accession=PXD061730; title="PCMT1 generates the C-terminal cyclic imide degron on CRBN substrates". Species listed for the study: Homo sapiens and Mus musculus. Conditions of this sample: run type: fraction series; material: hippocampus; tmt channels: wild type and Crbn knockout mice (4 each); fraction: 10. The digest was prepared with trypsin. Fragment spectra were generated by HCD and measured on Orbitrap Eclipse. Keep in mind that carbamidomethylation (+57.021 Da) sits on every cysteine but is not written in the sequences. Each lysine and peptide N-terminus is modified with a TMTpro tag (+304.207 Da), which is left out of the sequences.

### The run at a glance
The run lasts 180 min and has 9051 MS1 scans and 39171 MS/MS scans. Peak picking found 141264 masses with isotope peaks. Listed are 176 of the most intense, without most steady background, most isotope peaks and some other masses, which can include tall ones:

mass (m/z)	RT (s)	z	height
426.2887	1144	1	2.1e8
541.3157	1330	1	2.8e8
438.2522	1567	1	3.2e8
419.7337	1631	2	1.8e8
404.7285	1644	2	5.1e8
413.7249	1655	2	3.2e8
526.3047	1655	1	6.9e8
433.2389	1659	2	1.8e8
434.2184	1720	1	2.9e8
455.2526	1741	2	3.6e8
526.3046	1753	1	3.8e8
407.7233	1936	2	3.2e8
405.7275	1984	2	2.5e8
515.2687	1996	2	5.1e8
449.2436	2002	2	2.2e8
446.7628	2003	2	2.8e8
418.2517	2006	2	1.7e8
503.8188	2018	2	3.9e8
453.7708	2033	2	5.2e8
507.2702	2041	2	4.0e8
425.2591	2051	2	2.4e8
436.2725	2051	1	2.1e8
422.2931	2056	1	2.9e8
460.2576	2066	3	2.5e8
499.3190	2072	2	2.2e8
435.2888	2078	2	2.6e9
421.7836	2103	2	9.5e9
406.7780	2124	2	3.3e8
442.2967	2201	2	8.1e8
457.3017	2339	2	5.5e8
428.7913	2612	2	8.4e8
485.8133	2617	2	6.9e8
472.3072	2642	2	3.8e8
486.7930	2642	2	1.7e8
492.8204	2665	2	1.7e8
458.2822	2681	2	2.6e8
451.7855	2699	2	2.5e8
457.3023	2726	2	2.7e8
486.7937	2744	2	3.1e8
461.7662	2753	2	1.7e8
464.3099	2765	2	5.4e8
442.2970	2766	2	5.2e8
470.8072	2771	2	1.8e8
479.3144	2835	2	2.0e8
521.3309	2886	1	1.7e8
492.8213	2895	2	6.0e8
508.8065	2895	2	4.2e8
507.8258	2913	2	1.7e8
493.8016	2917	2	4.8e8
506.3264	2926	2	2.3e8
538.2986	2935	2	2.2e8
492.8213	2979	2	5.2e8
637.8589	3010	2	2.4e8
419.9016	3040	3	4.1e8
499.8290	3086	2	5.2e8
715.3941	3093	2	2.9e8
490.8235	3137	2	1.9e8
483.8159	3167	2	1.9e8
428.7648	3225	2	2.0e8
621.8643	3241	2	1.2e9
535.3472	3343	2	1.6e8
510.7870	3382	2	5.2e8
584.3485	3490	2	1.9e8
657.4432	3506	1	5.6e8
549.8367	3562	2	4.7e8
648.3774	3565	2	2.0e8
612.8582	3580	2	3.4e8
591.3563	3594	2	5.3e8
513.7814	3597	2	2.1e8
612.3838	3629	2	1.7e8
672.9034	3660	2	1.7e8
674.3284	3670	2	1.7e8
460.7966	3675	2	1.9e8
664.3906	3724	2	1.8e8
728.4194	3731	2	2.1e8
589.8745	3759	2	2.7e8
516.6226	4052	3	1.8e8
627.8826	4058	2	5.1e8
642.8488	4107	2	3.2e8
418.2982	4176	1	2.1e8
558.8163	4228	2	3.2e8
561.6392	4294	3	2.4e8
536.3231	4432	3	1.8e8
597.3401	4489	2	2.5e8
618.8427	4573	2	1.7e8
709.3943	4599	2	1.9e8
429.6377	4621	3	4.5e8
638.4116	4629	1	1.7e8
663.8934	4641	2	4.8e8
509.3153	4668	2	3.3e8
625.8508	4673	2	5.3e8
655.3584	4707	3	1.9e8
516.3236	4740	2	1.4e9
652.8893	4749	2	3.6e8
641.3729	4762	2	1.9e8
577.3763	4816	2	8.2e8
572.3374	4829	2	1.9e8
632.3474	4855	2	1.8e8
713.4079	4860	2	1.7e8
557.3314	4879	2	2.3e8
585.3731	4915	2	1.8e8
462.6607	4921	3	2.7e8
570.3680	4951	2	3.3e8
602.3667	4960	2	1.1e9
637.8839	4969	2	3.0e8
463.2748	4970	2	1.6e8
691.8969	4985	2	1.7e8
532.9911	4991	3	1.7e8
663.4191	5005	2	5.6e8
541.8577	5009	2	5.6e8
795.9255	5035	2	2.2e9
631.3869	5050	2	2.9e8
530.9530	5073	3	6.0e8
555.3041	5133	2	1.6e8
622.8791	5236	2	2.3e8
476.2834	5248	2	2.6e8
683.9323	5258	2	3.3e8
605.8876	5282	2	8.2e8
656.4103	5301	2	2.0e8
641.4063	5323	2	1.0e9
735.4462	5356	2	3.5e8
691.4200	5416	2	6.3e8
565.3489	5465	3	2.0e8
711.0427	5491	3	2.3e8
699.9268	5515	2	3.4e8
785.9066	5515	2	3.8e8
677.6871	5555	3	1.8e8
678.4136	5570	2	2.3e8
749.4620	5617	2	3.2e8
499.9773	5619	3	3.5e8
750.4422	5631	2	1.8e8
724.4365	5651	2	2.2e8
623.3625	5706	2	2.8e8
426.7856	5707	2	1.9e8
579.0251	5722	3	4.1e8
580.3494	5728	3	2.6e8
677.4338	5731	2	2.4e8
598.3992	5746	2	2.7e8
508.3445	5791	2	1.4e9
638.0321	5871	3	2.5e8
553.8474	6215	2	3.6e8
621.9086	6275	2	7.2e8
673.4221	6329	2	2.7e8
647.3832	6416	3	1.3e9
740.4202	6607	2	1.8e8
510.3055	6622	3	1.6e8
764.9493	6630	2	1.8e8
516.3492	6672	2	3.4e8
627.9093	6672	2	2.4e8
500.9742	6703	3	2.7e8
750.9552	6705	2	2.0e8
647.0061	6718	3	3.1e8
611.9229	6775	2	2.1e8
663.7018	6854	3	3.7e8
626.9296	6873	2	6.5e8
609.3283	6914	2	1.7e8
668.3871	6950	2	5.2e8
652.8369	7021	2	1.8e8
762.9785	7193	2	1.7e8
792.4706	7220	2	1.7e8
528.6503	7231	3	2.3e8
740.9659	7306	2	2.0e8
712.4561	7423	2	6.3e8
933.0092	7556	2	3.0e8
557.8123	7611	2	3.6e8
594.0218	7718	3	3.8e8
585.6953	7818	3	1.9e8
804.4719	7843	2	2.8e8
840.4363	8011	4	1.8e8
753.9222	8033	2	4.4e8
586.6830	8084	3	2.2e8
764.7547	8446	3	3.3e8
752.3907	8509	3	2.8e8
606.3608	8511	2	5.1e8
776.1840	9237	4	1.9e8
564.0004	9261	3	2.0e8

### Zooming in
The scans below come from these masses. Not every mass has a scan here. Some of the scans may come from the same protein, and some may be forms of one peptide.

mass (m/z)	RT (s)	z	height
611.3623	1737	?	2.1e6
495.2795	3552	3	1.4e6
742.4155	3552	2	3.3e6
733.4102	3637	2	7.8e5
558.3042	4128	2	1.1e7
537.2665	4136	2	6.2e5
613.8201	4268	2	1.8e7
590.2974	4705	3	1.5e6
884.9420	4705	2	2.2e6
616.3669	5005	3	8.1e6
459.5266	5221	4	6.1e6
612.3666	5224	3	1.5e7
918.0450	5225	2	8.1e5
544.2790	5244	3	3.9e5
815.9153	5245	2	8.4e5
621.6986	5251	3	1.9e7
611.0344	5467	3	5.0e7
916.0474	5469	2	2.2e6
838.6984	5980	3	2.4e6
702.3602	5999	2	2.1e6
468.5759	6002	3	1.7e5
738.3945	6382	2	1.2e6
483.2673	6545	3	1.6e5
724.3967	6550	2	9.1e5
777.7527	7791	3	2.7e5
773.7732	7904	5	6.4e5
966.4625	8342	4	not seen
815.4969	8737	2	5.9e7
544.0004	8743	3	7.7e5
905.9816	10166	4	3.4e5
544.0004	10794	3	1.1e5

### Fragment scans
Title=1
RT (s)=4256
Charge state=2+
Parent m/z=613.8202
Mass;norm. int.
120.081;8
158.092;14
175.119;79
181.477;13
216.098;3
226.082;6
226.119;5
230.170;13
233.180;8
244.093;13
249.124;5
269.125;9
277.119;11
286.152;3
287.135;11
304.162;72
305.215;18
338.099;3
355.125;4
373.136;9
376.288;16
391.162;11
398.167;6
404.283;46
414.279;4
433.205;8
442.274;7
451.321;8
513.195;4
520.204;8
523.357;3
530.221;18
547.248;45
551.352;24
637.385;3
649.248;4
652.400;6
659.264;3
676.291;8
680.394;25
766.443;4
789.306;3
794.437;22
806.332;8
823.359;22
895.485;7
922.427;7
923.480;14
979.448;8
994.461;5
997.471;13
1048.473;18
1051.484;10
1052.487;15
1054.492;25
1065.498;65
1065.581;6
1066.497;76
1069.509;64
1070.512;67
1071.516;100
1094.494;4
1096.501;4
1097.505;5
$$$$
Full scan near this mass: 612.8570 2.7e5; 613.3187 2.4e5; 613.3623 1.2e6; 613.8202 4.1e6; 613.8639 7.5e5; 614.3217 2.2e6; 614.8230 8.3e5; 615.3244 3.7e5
Explained peaks: y1 = 175.119 | y2 = 304.162 | y3 = 433.205 | y4 = 547.248 | y5 = 676.291 | y6 = 823.359 | b1 = 404.283 | b2 = 551.352 | b3 = 680.394 | b4 = 794.437 | b5 = 923.480 | y1-17 = 158.092 | y2-18 = 286.152 | y2-17 = 287.135 | y4-17 = 530.221 | y5-17 = 659.264 | y6-17 = 806.332 | a1 = 376.288 | a2 = 523.357 | a3 = 652.400 | a4 = 766.443 | a5 = 895.485 | int. EN-28 = 216.098 | int. EN-18 = 226.082 | int. EN = 244.093 | int. FE-28 = 249.124 | int. FE = 277.119 | int. ENE-18 = 355.125 | int. ENE = 373.136 | int. FEN = 391.162 | int. FENE = 520.204 | immonium F = 120.081 | tag ion = 305.215
Top candidate: VFENEER (0.99)

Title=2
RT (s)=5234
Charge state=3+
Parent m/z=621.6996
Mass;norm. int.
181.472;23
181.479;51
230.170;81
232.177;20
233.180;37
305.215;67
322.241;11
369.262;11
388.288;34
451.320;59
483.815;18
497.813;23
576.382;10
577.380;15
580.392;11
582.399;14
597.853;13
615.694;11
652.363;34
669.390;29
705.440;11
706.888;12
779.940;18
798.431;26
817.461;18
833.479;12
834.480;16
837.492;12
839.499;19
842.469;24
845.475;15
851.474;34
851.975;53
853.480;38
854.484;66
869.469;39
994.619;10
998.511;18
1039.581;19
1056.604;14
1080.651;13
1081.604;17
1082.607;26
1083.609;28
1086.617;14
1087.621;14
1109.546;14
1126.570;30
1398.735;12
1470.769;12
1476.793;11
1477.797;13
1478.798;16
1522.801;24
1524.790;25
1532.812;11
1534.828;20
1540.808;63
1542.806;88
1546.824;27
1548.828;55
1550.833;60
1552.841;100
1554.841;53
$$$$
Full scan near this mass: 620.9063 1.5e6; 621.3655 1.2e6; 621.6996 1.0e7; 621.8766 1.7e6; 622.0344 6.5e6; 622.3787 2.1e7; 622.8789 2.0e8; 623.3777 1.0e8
Explained peaks: y1 = 451.320 | y2 = 669.390 | y3 = 798.431 | y4 = 869.469 | y5 = 998.511 | y6 = 1126.570 | b1(2+) = 369.262 | b3 = 994.619 | b3(2+) = 497.813 | b5(2+) = 597.853 | b6(2+) = 706.888 | y2-17 = 652.363 | y6-17 = 1109.546 | parent-18(3+) = 615.694 | tag ion = 305.215
Top candidate: KQEAEW[Dioxidation]K (0.90)

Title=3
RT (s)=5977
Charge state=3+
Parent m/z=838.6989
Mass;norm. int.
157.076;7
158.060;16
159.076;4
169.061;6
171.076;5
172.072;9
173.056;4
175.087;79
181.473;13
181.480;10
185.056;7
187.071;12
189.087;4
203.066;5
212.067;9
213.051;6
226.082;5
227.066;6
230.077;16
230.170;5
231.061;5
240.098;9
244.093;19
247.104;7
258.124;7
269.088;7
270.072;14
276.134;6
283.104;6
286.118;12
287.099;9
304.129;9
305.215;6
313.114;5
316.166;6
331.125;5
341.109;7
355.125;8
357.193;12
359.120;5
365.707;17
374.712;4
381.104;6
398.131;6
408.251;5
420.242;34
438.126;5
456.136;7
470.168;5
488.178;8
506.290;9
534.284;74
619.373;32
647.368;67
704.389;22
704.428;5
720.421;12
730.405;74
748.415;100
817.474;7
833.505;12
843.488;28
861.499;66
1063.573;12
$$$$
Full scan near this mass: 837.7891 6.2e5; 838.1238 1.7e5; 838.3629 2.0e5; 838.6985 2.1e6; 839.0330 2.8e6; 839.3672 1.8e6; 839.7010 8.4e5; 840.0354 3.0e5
Explained peaks: y2 = 247.104 | y3 = 304.129 | b1 = 420.242 | b2 = 534.284 | b3 = 647.368 | b4 = 748.415 | b5 = 861.499 | b6 = 1063.573 | y2-17 = 230.077 | y3-17 = 287.099 | b4-18 = 730.405 | b5-18 = 843.488 | a2 = 506.290 | a3 = 619.373 | a4 = 720.421 | a5 = 833.505 | int. GE-28 = 159.076 | int. GE-18 = 169.061 | int. TS-18 = 171.076 | int. GN = 172.072 | int. DG = 173.056 | int. SD-18 = 185.056 | int. GE = 187.071 | int. TS = 189.087 | int. SD = 203.066 | int. DD = 231.061 | int. DQ = 244.093 | int. SDQ-18 = 313.114 | int. LW[Oxidation] = 316.166 | int. SDQ = 331.125 | int. QDD = 359.120 | tag ion = 305.215
Top candidate: DNLTLW[Oxidation]TSDQQDDDGGEGNN (0.40)

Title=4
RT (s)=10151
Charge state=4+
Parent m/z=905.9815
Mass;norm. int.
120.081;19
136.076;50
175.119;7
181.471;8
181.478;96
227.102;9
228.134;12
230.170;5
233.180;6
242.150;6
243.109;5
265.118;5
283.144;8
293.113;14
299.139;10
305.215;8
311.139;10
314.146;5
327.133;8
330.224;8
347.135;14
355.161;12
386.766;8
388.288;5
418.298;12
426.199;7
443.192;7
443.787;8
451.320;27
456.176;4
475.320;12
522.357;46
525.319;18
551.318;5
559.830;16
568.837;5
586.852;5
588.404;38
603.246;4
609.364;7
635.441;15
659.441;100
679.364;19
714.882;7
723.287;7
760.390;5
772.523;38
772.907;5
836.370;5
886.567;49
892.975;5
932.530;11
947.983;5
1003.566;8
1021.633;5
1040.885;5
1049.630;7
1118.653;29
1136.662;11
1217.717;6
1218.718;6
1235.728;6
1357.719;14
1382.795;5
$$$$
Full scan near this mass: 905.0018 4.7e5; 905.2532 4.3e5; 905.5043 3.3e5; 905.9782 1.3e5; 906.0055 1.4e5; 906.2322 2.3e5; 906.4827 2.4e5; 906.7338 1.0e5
Explained peaks: y1 = 451.320 | y2 = 522.357 | y3 = 635.441 | y5 = 932.530 | y6 = 1003.566 | y9 = 1357.719 | y9(2+) = 679.364 | y10(2+) = 714.882 | b1 = 418.298 | b2 = 475.320 | b3 = 588.404 | b4 = 659.441 | b5 = 772.523 | b6 = 886.567 | b7 = 1049.630 | b8 = 1136.662 | b9 = 1235.728 | b10 = 1382.795 | y14-18(2+) = 947.983 | b8-18 = 1118.653 | b9-18 = 1217.717 | a7 = 1021.633 | int. PE = 227.102 | int. LN = 228.134 | int. IQ = 242.150 | int. QN = 243.109 | int. YE-28 = 265.118 | int. FY-28 = 283.144 | int. YE = 293.113 | int. YY-28 = 299.139 | int. FY = 311.139 | int. QNA = 314.146 | int. YY = 327.133 | int. PEQ = 355.161 | int. APEQ = 426.199 | int. YYE = 456.176 | int. FYYE = 603.246 | int. PEQACH = 723.287 | immonium F = 120.081 | immonium Y = 136.076 | tag ion = 305.215 | b9-18 isotope = 1218.718
Top candidate: LGLALNYSVFYYEIQNAPEQACHLAK (0.99)

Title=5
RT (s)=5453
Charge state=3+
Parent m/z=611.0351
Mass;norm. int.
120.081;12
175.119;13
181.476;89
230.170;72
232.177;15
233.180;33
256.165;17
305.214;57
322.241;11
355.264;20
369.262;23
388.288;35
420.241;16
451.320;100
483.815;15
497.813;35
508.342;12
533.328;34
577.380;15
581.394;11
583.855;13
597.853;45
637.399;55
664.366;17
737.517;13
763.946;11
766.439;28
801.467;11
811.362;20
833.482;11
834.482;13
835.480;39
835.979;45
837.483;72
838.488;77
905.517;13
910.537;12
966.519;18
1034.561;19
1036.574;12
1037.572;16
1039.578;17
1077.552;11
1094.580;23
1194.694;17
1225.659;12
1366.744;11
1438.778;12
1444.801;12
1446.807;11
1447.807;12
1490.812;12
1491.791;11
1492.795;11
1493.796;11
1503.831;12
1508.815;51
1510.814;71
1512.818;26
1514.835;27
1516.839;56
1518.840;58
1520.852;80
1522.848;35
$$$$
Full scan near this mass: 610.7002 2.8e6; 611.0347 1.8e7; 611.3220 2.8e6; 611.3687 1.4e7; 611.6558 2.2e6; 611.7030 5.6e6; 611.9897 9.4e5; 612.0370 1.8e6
Against scan 2, this peptide measures about 31.99 Da lighter. Recurring here: scan 2's b1(2+), b3(2+), b5(2+) and y1. Shifted by that mass: scan 2's y2 to 637.399, y3 to 766.439, y4 to 837.483, y5 to 966.519, y6 to 1094.580.
Explained peaks: y1 = 451.320 | y2 = 637.399 | y3 = 766.439 | y4 = 837.483 | y5 = 966.519 | y6 = 1094.580 | b1 = 737.517 | b1(2+) = 369.262 | b3(2+) = 497.813 | b4(2+) = 533.328 | b5 = 1194.694 | b5(2+) = 597.853 | y6-17 = 1077.552 | tag ion = 305.214 | y4 isotope = 838.488
Top candidate: KQEAEWK (0.99)

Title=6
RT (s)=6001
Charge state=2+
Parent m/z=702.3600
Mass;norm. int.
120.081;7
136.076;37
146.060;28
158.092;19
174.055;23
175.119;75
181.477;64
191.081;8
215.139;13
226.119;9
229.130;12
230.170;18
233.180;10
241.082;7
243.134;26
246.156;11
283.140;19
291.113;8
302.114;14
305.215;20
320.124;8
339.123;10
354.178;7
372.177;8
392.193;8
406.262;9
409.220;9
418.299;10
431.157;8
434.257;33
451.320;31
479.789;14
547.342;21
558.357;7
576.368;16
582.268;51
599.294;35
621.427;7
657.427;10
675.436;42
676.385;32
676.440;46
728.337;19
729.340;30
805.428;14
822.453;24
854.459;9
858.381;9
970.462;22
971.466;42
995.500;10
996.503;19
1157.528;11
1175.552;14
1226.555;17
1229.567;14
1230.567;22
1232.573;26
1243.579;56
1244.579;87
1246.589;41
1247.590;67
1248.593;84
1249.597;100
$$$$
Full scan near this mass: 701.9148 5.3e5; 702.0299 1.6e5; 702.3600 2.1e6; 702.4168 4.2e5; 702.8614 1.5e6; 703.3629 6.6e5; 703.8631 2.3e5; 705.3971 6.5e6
Explained peaks: y1 = 175.119 | y2 = 246.156 | y3 = 409.220 | y4 = 599.294 | y5 = 728.337 | y7 = 970.462 | b1 = 434.257 | b2 = 547.342 | b3 = 676.385 | b4 = 805.428 | b5 = 995.500 | y1-17 = 158.092 | y2-17 = 229.130 | y3-17 = 392.193 | y4-17 = 582.268 | a1 = 406.262 | int. LEE = 372.177 | immonium Y = 136.076 | tag ion = 305.215
Top candidate: ELEEW[Trp->Kynurenin]YAR (0.90)

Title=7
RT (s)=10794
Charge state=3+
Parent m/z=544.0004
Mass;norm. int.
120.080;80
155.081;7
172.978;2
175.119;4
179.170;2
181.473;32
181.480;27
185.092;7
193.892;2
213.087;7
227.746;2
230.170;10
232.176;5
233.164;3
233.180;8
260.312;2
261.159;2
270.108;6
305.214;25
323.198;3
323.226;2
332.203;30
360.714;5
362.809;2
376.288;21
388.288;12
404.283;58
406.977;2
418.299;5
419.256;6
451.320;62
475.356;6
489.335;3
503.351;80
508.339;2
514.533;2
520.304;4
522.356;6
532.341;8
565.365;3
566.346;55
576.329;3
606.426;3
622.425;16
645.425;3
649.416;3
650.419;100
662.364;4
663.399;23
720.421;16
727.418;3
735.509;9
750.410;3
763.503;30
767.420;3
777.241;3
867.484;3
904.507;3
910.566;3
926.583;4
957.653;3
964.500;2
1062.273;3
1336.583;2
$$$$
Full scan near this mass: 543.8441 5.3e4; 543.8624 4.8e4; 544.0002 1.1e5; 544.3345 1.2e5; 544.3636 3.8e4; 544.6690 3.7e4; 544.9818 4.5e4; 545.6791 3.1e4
Explained peaks: y1 = 451.320 | y2 = 566.346 | y3 = 663.399 | y3(2+) = 332.203 | y4 = 720.421 | y4(2+) = 360.714 | y5 = 867.484 | b1 = 404.283 | b2 = 503.351 | b3 = 650.419 | b4 = 763.503 | b5 = 910.566 | y3-18(2+) = 323.198 | a1 = 376.288 | a2 = 475.356 | a3 = 622.425 | a4 = 735.509 | int. GP = 155.081 | int. PD-28 = 185.092 | int. PD = 213.087 | int. FI-28 = 233.164 | int. FI = 261.159 | int. GPD = 270.108 | immonium F = 120.080 | tag ion = 305.214
Top candidate: VVFIFGPDK (0.99)

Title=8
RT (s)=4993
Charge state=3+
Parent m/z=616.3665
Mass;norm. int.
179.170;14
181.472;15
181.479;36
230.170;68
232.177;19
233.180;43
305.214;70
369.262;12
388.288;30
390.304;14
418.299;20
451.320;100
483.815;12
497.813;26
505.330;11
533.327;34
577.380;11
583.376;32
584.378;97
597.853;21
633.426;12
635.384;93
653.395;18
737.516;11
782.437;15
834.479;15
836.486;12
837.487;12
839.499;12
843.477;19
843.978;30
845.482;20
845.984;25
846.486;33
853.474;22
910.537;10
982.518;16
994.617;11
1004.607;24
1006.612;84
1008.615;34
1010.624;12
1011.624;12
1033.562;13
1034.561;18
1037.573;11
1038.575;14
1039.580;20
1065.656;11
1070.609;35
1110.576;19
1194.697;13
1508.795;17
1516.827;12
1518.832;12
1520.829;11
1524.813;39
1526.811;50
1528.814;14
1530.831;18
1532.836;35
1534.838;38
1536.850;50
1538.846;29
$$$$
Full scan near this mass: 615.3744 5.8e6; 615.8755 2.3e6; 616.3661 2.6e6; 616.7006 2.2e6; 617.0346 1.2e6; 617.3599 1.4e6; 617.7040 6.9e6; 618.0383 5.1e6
Compared with scan 5, the neutral mass is about 15.99 Da heavier. Recurring here: that scan's b1, b1(2+), b3(2+), b4(2+), b5, b5(2+) and y1. Moved by the same mass: scan 5's y2 to 653.395, y3 to 782.437, y4 to 853.474, y5 to 982.518, y6 to 1110.576.
Explained peaks: y1 = 451.320 | y2 = 653.395 | y3 = 782.437 | y4 = 853.474 | y5 = 982.518 | y6 = 1110.576 | b1 = 737.516 | b1(2+) = 369.262 | b3 = 994.617 | b3(2+) = 497.813 | b4 = 1065.656 | b4(2+) = 533.327 | b5 = 1194.697 | b5(2+) = 597.853 | y2-18 = 635.384 | tag ion = 305.214
Top candidate: KQEAEW[Oxidation]K (0.90)

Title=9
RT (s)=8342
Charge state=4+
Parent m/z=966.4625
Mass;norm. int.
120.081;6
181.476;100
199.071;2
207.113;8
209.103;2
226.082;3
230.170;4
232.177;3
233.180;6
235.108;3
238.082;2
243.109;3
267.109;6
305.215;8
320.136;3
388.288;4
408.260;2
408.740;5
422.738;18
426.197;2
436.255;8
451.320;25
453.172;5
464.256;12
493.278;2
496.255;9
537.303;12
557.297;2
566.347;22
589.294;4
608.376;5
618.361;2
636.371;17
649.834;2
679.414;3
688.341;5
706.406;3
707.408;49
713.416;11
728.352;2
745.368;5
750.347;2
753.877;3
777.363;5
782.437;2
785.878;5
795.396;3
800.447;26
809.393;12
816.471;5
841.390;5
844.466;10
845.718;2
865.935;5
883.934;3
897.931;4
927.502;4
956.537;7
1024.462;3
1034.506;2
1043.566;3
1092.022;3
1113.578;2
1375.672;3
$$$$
Explained peaks: y1 = 451.320 | y2 = 566.347 | y3 = 713.416 | y4 = 800.447 | y6 = 956.537 | y7 = 1043.566 | b1 = 436.255 | b2 = 537.303 | b3 = 636.371 | b4 = 707.408 | b5 = 844.466 | b5(2+) = 422.738 | b6(2+) = 496.255 | b7(2+) = 589.294 | b10(2+) = 777.363 | b11(2+) = 841.390 | b12(2+) = 897.931 | y4-18 = 782.437 | b3-18 = 618.361 | b6-64 = 927.502 | b7-64 = 1113.578 | b9-64 = 1375.672 | a1 = 408.260 | a3 = 608.376 | a4 = 679.414 | a5 = 816.471 | int. SF-28 = 207.113 | int. AH = 209.103 | int. SF = 235.108 | int. NQ = 243.109 | int. HE = 267.109 | int. HEAD = 453.172 | immonium F = 120.081 | tag ion = 305.215
Top candidate: MTVAHM[Oxidation]WFDNQIHEADTTENQSGVSFDK (0.99)

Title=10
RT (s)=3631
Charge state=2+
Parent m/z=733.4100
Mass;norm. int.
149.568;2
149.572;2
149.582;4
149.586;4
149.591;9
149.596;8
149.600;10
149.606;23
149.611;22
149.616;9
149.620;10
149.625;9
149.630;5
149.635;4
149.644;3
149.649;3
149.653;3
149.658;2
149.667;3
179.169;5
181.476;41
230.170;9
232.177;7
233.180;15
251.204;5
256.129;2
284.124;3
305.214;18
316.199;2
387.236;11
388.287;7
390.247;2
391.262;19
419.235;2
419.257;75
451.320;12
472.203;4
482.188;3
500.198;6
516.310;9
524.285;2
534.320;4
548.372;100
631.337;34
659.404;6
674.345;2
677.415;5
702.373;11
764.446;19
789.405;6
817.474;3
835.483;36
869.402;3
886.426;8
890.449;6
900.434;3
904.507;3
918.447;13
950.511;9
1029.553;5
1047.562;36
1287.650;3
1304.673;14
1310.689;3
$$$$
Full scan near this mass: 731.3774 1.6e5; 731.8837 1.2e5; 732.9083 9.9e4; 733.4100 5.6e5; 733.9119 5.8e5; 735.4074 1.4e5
Explained peaks: y1 = 451.320 | y2 = 548.372 | y3 = 677.415 | y4 = 764.446 | y5 = 835.483 | y6 = 950.511 | y7 = 1047.562 | y7(2+) = 524.285 | b1 = 419.257 | b2 = 516.310 | b3 = 631.337 | b4 = 702.373 | b5 = 789.405 | b6 = 918.447 | y3-18 = 659.404 | y5-18 = 817.474 | y7-18 = 1029.553 | b6-18 = 900.434 | a1 = 391.262 | a6 = 890.449 | int. PN[Deamidated]A = 284.124 | int. PN[Deamidated]ASE = 500.198 | tag ion = 305.214
Top candidate: NPN[Deamidated]ASEPK (0.99)

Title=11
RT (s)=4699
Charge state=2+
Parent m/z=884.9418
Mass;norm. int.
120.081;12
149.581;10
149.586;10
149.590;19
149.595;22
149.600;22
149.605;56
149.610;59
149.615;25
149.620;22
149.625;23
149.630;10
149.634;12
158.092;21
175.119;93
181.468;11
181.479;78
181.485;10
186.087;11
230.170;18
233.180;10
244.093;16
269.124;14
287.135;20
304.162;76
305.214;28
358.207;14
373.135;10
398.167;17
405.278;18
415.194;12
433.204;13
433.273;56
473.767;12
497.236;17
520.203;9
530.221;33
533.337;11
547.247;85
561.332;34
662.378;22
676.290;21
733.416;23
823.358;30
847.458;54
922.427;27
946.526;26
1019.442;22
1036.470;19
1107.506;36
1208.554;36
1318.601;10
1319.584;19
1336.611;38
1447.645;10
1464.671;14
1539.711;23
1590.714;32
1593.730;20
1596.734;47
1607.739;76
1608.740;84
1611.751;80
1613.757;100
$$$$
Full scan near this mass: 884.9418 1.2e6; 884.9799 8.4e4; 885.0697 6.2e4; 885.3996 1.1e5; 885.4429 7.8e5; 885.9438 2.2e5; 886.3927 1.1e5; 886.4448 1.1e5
Compared with scan 1, this peptide measures about 542.24 Da heavier. The peaks in common include that scan's y1, y2, y3, y4, y5 and y6. Shifted by that mass: that scan's b1 to 946.526 (b6 here).
Explained peaks: y1 = 175.119 | y2 = 304.162 | y3 = 433.204 | y4 = 547.247 | y5 = 676.290 | y6 = 823.358 | y7 = 922.427 | y8 = 1036.470 | y9 = 1107.506 | y10 = 1208.554 | y11 = 1336.611 | b1 = 433.273 | b2 = 561.332 | b3 = 662.378 | b4 = 733.416 | b5 = 847.458 | b6 = 946.526 | y1-17 = 158.092 | y2-17 = 287.135 | y3-18 = 415.194 | y4-17 = 530.221 | y8-17 = 1019.442 | y11-18 = 1318.601 | y11-17 = 1319.584 | a1 = 405.278 | a2 = 533.337 | int. AN = 186.087 | int. EN = 244.093 | int. ENE = 373.135 | int. FENE = 520.203 | immonium F = 120.081 | tag ion = 305.214
Top candidate: QQTANVFENEER (0.99)

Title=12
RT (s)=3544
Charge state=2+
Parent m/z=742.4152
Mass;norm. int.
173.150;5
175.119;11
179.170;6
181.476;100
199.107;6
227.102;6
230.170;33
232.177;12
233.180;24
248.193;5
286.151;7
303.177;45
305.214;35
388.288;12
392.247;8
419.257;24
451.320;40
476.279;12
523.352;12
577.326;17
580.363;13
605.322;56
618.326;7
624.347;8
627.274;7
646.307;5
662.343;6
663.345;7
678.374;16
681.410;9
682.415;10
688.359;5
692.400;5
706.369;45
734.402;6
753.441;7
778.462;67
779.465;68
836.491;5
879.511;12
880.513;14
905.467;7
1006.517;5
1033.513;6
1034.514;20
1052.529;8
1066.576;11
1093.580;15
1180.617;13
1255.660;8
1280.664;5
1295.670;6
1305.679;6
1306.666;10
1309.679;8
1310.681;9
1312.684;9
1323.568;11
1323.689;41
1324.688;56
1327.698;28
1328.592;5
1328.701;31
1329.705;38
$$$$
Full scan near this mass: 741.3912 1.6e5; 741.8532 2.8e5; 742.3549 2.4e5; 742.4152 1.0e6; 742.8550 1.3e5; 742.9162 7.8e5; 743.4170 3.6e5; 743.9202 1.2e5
Explained peaks: y1 = 451.320 | y2 = 580.363 | y3 = 681.410 | y4 = 778.462 | y5 = 879.511 | b1 = 419.257 | b2 = 476.279 | b3 = 605.322 | b4 = 706.369 | b7 = 1033.513 | b4-18 = 688.359 | a3 = 577.326 | a4 = 678.374 | tag ion = 305.214
Top candidate: NGETPTEK (0.99)

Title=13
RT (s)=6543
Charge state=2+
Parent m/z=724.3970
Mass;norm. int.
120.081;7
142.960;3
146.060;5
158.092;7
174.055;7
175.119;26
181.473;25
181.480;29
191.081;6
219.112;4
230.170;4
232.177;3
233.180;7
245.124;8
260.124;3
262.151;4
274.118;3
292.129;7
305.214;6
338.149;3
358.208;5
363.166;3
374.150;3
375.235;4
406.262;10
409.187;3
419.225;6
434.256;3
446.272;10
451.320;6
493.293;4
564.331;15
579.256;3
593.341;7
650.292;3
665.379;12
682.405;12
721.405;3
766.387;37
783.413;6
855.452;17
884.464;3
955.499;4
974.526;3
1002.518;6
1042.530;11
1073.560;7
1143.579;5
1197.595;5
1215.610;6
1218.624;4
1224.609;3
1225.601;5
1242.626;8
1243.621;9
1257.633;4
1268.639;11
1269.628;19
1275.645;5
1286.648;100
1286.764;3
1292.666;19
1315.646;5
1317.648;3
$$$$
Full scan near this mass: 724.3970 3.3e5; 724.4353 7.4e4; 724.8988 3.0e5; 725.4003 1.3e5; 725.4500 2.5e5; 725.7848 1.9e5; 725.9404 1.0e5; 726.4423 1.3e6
Explained peaks: y1 = 175.119 | y2 = 262.151 | y3 = 375.235 | y4 = 446.272 | y5 = 593.341 | y6 = 783.413 | y7 = 884.464 | y8 = 955.499 | y9 = 1042.530 | b1 = 406.262 | b2 = 493.293 | b3 = 564.331 | b4 = 665.379 | b5 = 855.452 | b6 = 1002.518 | b7 = 1073.560 | y1-17 = 158.092 | y2-17 = 245.124 | y3-17 = 358.208 | y6-17 = 766.387 | a6 = 974.526 | int. SAT = 260.124 | int. ATW[Trp->Kynurenin] = 363.166 | int. W[Trp->Kynurenin]FA = 409.187 | int. FALS = 419.225 | immonium F = 120.081 | tag ion = 305.214
Top candidate: TSATW[Trp->Kynurenin]FALSR (0.90)

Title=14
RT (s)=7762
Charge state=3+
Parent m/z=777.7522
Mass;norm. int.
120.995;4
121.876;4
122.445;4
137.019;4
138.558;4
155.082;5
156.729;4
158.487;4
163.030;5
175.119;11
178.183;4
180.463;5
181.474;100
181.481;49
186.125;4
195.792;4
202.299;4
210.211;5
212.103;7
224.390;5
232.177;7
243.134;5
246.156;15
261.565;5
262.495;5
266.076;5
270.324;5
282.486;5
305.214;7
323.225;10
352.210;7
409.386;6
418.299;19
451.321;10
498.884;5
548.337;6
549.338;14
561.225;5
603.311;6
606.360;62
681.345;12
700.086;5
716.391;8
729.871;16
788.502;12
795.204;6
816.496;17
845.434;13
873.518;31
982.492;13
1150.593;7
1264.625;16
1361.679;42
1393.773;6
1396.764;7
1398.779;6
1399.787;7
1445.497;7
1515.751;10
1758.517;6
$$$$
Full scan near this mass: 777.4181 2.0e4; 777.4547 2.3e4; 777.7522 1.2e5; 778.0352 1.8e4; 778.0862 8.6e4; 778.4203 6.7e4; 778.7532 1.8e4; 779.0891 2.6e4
Explained peaks: y1 = 175.119 | y2 = 246.156 | y5 = 603.311 | y6 = 716.391 | y7 = 845.434 | y8 = 982.492 | y10 = 1150.593 | y12 = 1264.625 | y13 = 1361.679 | y13(2+) = 681.345 | y14(2+) = 729.871 | y15 = 1515.751 | b1 = 418.299 | b2 = 549.338 | b3 = 606.360 | b5 = 816.496 | b6 = 873.518 | a5 = 788.502 | int. GP = 155.082 | int. PGG = 212.103 | int. EL = 243.134 | tag ion = 305.214
Top candidate: LMGPLGPPGGPAHELEVEAR (0.99)

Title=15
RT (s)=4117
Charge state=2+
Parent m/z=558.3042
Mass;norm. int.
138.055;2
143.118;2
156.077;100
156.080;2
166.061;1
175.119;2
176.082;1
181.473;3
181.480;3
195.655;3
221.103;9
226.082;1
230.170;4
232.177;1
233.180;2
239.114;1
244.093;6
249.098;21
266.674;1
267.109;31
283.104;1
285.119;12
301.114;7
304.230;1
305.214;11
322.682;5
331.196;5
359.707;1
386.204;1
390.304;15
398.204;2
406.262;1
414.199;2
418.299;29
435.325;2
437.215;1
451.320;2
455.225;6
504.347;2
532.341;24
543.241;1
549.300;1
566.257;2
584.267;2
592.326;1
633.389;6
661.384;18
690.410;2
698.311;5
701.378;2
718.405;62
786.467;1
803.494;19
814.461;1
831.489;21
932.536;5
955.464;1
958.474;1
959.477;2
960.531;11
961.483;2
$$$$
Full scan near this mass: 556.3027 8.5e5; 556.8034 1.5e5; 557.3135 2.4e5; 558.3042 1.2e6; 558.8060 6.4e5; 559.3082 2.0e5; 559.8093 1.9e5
Explained peaks: y1 = 156.077 | y2 = 285.119 | y3 = 398.204 | y4 = 455.225 | y5 = 584.267 | y6 = 698.311 | b1 = 418.299 | b2 = 532.341 | b3 = 661.384 | b4 = 718.405 | b5 = 831.489 | b6 = 960.531 | y2-18 = 267.109 | y4-18 = 437.215 | y5-18 = 566.257 | b4-17 = 701.378 | b5-17 = 814.461 | a1 = 390.304 | a2 = 504.347 | a3 = 633.389 | a4 = 690.410 | a5 = 803.494 | a6 = 932.536 | parent-18(2+) = 549.300 | int. NE-18 = 226.082 | int. NE = 244.093 | int. NEG-18 = 283.104 | int. NEG = 301.114 | int. NEGL = 414.199 | tag ion = 305.214
Top candidate: INEGLEH (0.99)

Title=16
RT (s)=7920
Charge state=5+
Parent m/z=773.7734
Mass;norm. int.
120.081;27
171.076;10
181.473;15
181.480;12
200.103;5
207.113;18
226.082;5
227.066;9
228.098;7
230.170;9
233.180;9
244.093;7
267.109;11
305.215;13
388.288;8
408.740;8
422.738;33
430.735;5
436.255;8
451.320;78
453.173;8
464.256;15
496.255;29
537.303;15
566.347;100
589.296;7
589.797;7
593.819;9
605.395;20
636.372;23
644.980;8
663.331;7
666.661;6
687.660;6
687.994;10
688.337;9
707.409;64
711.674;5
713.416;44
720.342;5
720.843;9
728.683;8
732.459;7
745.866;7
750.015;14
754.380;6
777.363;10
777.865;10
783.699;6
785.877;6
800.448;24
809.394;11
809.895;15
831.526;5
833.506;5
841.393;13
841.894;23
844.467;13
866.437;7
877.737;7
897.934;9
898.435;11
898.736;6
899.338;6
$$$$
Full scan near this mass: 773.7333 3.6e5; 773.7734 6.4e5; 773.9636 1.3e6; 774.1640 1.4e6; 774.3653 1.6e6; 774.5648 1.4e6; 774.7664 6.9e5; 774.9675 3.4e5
Explained peaks: y1 = 451.320 | y2 = 566.347 | y3 = 713.416 | y4 = 800.448 | b1 = 436.255 | b2 = 537.303 | b3 = 636.372 | b4 = 707.409 | b5 = 844.467 | b5(2+) = 422.738 | b6(2+) = 496.255 | b7(2+) = 589.296 | b9(2+) = 720.342 | b10(2+) = 777.363 | b11(2+) = 841.393 | b12(2+) = 897.934 | b14(3+) = 687.660 | int. EN-18 = 226.082 | int. EN = 244.093 | int. HE = 267.109 | int. HEAD = 453.173 | immonium F = 120.081 | tag ion = 305.215 | b7(2+) isotope = 589.797 | b14(3+) isotope = 687.994 | b9(2+) isotope = 720.843 | b10(2+) isotope = 777.865 | b11(2+) isotope = 841.894 | b12(2+) isotope = 898.435
Top candidate: MTVAHM[Oxidation]WFDNQIHEADTTENQSGVSFDK at M+2 (0.95)

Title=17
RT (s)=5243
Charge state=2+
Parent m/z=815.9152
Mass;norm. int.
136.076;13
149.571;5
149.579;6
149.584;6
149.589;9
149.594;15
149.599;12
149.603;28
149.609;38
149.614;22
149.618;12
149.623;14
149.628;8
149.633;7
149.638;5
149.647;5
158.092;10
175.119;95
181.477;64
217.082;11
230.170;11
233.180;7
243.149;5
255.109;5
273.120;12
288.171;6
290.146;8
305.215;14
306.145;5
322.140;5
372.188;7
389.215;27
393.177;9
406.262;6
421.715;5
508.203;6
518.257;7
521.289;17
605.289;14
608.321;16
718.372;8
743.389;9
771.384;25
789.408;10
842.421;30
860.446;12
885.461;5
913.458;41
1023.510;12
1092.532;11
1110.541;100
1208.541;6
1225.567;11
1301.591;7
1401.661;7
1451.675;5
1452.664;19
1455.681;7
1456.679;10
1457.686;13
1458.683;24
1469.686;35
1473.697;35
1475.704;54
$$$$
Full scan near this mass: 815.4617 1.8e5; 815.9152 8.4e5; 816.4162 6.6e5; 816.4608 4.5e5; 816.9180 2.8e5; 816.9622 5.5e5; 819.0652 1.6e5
Explained peaks: y1 = 175.119 | y2 = 290.146 | y3 = 389.215 | y4 = 518.257 | y5 = 605.289 | y6 = 718.372 | y7 = 789.408 | y8 = 860.446 | y9 = 1023.510 | y10 = 1110.541 | y11 = 1225.567 | b1 = 406.262 | b2 = 521.289 | b3 = 608.321 | b4 = 771.384 | b5 = 842.421 | b6 = 913.458 | y1-17 = 158.092 | y2-17 = 273.120 | y3-17 = 372.188 | y10-18 = 1092.532 | y11-17 = 1208.541 | a4 = 743.389 | a6 = 885.461 | int. SE = 217.082 | int. YAA = 306.145 | int. SYA = 322.140 | int. SYAA = 393.177 | immonium Y = 136.076 | tag ion = 305.215
Top candidate: TDSYAAISEVDR (0.99)

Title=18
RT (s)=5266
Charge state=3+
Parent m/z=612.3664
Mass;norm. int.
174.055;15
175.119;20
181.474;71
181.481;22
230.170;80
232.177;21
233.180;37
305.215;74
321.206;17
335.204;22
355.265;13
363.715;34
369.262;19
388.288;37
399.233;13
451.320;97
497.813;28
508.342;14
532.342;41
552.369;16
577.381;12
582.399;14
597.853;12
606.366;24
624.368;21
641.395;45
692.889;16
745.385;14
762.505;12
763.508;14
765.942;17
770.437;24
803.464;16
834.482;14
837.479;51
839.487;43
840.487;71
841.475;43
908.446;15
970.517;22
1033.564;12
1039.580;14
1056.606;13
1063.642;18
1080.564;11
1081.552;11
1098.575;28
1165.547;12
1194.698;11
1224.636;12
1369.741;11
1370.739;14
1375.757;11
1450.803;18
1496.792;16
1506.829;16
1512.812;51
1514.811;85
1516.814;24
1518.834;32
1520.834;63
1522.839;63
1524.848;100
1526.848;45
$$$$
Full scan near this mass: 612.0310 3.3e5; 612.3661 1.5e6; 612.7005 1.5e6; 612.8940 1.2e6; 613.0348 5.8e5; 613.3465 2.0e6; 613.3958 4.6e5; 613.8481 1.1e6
Relative to scan 5, this peptide measures about 3.99 Da heavier. Recurring here: that scan's b1(2+), b3(2+), b5, b5(2+) and y1. Shifted by that mass: scan 5's y2 to 641.395, y3 to 770.437, y4 to 841.475, y5 to 970.517, y6 to 1098.575.
Explained peaks: y1 = 451.320 | y2 = 641.395 | y3 = 770.437 | y4 = 841.475 | y5 = 970.517 | y6 = 1098.575 | b1(2+) = 369.262 | b3(2+) = 497.813 | b5 = 1194.698 | b5(2+) = 597.853 | b6(2+) = 692.889 | y2-17 = 624.368 | y6-18 = 1080.564 | y6-17 = 1081.552 | parent-18(3+) = 606.366 | tag ion = 305.215
Top candidate: KQEAEW[Trp->Kynurenin]K (0.90)

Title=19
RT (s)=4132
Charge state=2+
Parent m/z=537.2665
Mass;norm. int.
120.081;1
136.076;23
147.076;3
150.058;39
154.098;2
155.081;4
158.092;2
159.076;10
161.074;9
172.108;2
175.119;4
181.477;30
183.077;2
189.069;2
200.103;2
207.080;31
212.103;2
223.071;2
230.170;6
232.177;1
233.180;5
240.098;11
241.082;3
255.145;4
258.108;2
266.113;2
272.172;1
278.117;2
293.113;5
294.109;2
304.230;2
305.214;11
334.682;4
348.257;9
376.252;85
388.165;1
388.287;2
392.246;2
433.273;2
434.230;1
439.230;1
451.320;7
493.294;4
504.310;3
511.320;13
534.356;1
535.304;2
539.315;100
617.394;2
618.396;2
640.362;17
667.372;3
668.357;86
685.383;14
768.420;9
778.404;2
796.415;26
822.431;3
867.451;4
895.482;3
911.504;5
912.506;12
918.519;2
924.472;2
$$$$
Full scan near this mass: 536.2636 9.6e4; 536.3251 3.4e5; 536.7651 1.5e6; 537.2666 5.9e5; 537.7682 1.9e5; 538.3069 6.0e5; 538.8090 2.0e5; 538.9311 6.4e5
Explained peaks: y1 = 150.058 | y2 = 207.080 | y3 = 278.117 | b1 = 376.252 | b2 = 539.315 | b3 = 668.357 | b4 = 796.415 | b5 = 867.451 | b6 = 924.472 | y2-18 = 189.069 | y4-18 = 388.165 | b4-18 = 778.404 | a1 = 348.257 | a2 = 511.320 | a3 = 640.362 | a4 = 768.420 | int. QA-28 = 172.108 | int. QA = 200.103 | int. EQ-18 = 240.098 | int. EQ = 258.108 | int. YE = 293.113 | immonium Y = 136.076 | tag ion = 305.214
Top candidate: AYEQAGM (0.98)

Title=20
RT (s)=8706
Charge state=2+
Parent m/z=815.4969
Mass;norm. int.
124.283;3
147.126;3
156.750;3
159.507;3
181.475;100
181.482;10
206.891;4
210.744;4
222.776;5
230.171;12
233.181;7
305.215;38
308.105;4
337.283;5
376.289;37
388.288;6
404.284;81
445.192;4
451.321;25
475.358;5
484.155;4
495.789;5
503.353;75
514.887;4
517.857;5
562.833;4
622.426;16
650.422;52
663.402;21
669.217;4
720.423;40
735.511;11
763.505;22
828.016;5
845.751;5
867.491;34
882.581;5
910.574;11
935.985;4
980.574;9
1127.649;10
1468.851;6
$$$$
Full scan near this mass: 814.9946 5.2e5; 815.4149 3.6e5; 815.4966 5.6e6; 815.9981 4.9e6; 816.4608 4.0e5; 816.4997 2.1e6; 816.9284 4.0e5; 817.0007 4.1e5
Same neutral mass as scan 7, at another charge, but 35 min earlier. Recurring here: that scan's b2, b3, b4, b5, y1, y3, y4 and y5.
Explained peaks: y1 = 451.321 | y3 = 663.402 | y4 = 720.423 | y5 = 867.491 | y6 = 980.574 | y7 = 1127.649 | b1 = 404.284 | b2 = 503.353 | b3 = 650.422 | b4 = 763.505 | b5 = 910.574 | a1 = 376.289 | a2 = 475.358 | a3 = 622.426 | a4 = 735.511 | a5 = 882.581 | tag ion = 305.215
Top candidate: VVFIFGPDK (0.99)

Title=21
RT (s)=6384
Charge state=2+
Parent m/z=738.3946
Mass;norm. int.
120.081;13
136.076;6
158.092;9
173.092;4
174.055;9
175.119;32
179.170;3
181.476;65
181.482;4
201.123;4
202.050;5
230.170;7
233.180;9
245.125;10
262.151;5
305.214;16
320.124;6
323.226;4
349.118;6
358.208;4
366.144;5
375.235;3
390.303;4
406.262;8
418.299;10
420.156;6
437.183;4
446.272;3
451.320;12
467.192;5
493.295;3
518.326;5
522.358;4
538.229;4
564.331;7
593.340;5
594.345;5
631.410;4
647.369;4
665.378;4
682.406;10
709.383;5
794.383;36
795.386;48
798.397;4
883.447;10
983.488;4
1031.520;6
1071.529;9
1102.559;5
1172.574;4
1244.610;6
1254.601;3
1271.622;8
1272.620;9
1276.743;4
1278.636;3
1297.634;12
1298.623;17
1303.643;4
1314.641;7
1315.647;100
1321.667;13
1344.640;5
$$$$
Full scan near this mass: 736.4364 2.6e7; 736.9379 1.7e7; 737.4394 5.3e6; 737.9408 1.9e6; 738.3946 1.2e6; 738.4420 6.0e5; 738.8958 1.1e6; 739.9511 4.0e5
Relative to scan 13, this peptide measures about 28.00 Da heavier. Recurring here: scan 13's b2, b3, b4, y1, y2, y3, y4 and y5. Moved by the same mass: scan 13's b5 to 883.447, y8 to 983.488.
Explained peaks: y1 = 175.119 | y2 = 262.151 | y3 = 375.235 | y4 = 446.272 | y5 = 593.340 | y8 = 983.488 | b1 = 406.262 | b2 = 493.295 | b3 = 564.331 | b4 = 665.378 | b5 = 883.447 | y1-17 = 158.092 | y2-17 = 245.125 | y3-17 = 358.208 | y6-17 = 794.383 | b4-18 = 647.369 | int. W[Dioxidation]FA = 437.183 | int. TW[Dioxidation]F = 467.192 | int. ATW[Dioxidation]F = 538.229 | immonium F = 120.081 | tag ion = 305.214
Top candidate: TSATW[Dioxidation]FALSR (0.90)

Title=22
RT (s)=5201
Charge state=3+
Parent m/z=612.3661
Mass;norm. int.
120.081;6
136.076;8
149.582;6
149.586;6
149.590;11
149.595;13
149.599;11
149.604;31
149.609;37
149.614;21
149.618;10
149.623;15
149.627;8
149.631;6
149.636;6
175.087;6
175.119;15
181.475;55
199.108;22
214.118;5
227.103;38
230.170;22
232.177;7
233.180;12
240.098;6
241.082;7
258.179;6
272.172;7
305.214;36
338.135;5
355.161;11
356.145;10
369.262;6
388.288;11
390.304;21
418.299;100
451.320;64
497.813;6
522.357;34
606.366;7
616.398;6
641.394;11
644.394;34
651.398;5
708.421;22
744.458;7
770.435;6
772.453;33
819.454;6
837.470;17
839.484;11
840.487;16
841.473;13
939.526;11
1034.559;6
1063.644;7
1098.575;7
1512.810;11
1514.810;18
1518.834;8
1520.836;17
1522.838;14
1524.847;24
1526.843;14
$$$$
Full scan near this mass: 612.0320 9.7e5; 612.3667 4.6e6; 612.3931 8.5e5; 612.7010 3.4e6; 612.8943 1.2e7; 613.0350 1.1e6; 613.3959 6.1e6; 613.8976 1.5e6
Explained peaks: y1 = 451.320 | y2 = 641.394 | y3 = 770.435 | y4 = 841.473 | y6 = 1098.575 | b1(2+) = 369.262 | b3(2+) = 497.813 | parent-18(3+) = 606.366 | tag ion = 305.214
Top candidate: KQEAEW[Trp->Kynurenin]K (0.40)

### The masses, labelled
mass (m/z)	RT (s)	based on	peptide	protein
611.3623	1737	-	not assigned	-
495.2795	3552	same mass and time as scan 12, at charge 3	NGETPTEK	Prdx6
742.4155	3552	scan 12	NGETPTEK	Prdx6
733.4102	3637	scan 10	NPN[Deamidated]ASEPK	Atp1a1
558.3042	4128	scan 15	INEGLEH	Napg
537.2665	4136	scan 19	AYEQAGM	Napg
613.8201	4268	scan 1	VFENEER	Napg
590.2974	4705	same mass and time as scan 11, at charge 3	QQTANVFENEER	Napg
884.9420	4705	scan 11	QQTANVFENEER	Napg
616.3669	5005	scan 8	KQEAEW[Oxidation]K	Clta
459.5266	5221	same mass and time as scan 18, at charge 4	KQEAEW[Trp->Kynurenin]K	Clta
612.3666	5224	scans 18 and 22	KQEAEW[Trp->Kynurenin]K	Clta
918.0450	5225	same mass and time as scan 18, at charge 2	KQEAEW[Trp->Kynurenin]K	Clta
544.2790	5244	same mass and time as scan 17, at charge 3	TDSYAAISEVDR	Clta
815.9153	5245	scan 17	TDSYAAISEVDR	Clta
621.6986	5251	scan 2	KQEAEW[Dioxidation]K	Clta
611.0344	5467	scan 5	KQEAEWK	Clta
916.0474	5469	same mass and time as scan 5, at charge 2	KQEAEWK	Clta
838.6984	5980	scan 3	DNLTLW[Oxidation]TSDQQDDDGGEGNN (only a guess)	Ywhag, if the peptide is right
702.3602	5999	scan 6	ELEEW[Trp->Kynurenin]YAR	Clta
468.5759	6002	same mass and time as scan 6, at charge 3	ELEEW[Trp->Kynurenin]YAR	Clta
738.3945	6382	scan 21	TSATW[Dioxidation]FALSR	Atp1a1
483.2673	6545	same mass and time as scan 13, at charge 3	TSATW[Trp->Kynurenin]FALSR	Atp1a1
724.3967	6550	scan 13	TSATW[Trp->Kynurenin]FALSR	Atp1a1
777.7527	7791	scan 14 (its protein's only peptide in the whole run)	LMGPLGPPGGPAHELEVEAR	Dchs1 (rests on one peptide)
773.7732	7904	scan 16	MTVAHM[Oxidation]WFDNQIHEADTTENQSGVSFDK at M+2	Atp1a1
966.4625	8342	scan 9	MTVAHM[Oxidation]WFDNQIHEADTTENQSGVSFDK	Atp1a1
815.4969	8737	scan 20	VVFIFGPDK	Prdx6
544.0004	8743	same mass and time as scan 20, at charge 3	VVFIFGPDK	Prdx6
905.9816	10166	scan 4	LGLALNYSVFYYEIQNAPEQACHLAK	Ywhag
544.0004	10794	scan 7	VVFIFGPDK	Prdx6

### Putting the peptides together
- Scans 1, 11, 15 and 19: 4 peptides of Gamma-soluble NSF attachment protein (Napg, Q9CWZ7). These scans cover residues 6-12, 77-83 and 138-149 of its 312 residues.
- Scans 2, 5, 6, 8, 17 and 18: 3 peptides of Clathrin light chain A (Clta, O08585). These scans cover residues 90-101, 129-135 and 141-148 of its 235 residues. Scan 22 may belong here too.
- Scans 7, 12 and 20: 2 peptides of Peroxiredoxin-6 (Prdx6, O08709). These scans cover residues 90-97 and 133-141 of its 224 residues.
- Scans 9, 10, 13, 16 and 21: 3 peptides of Sodium/potassium-transporting ATPase subunit alpha-1 (Atp1a1, Q8VDN2). These scans cover residues 386-423 and 495-502 of its 1023 residues.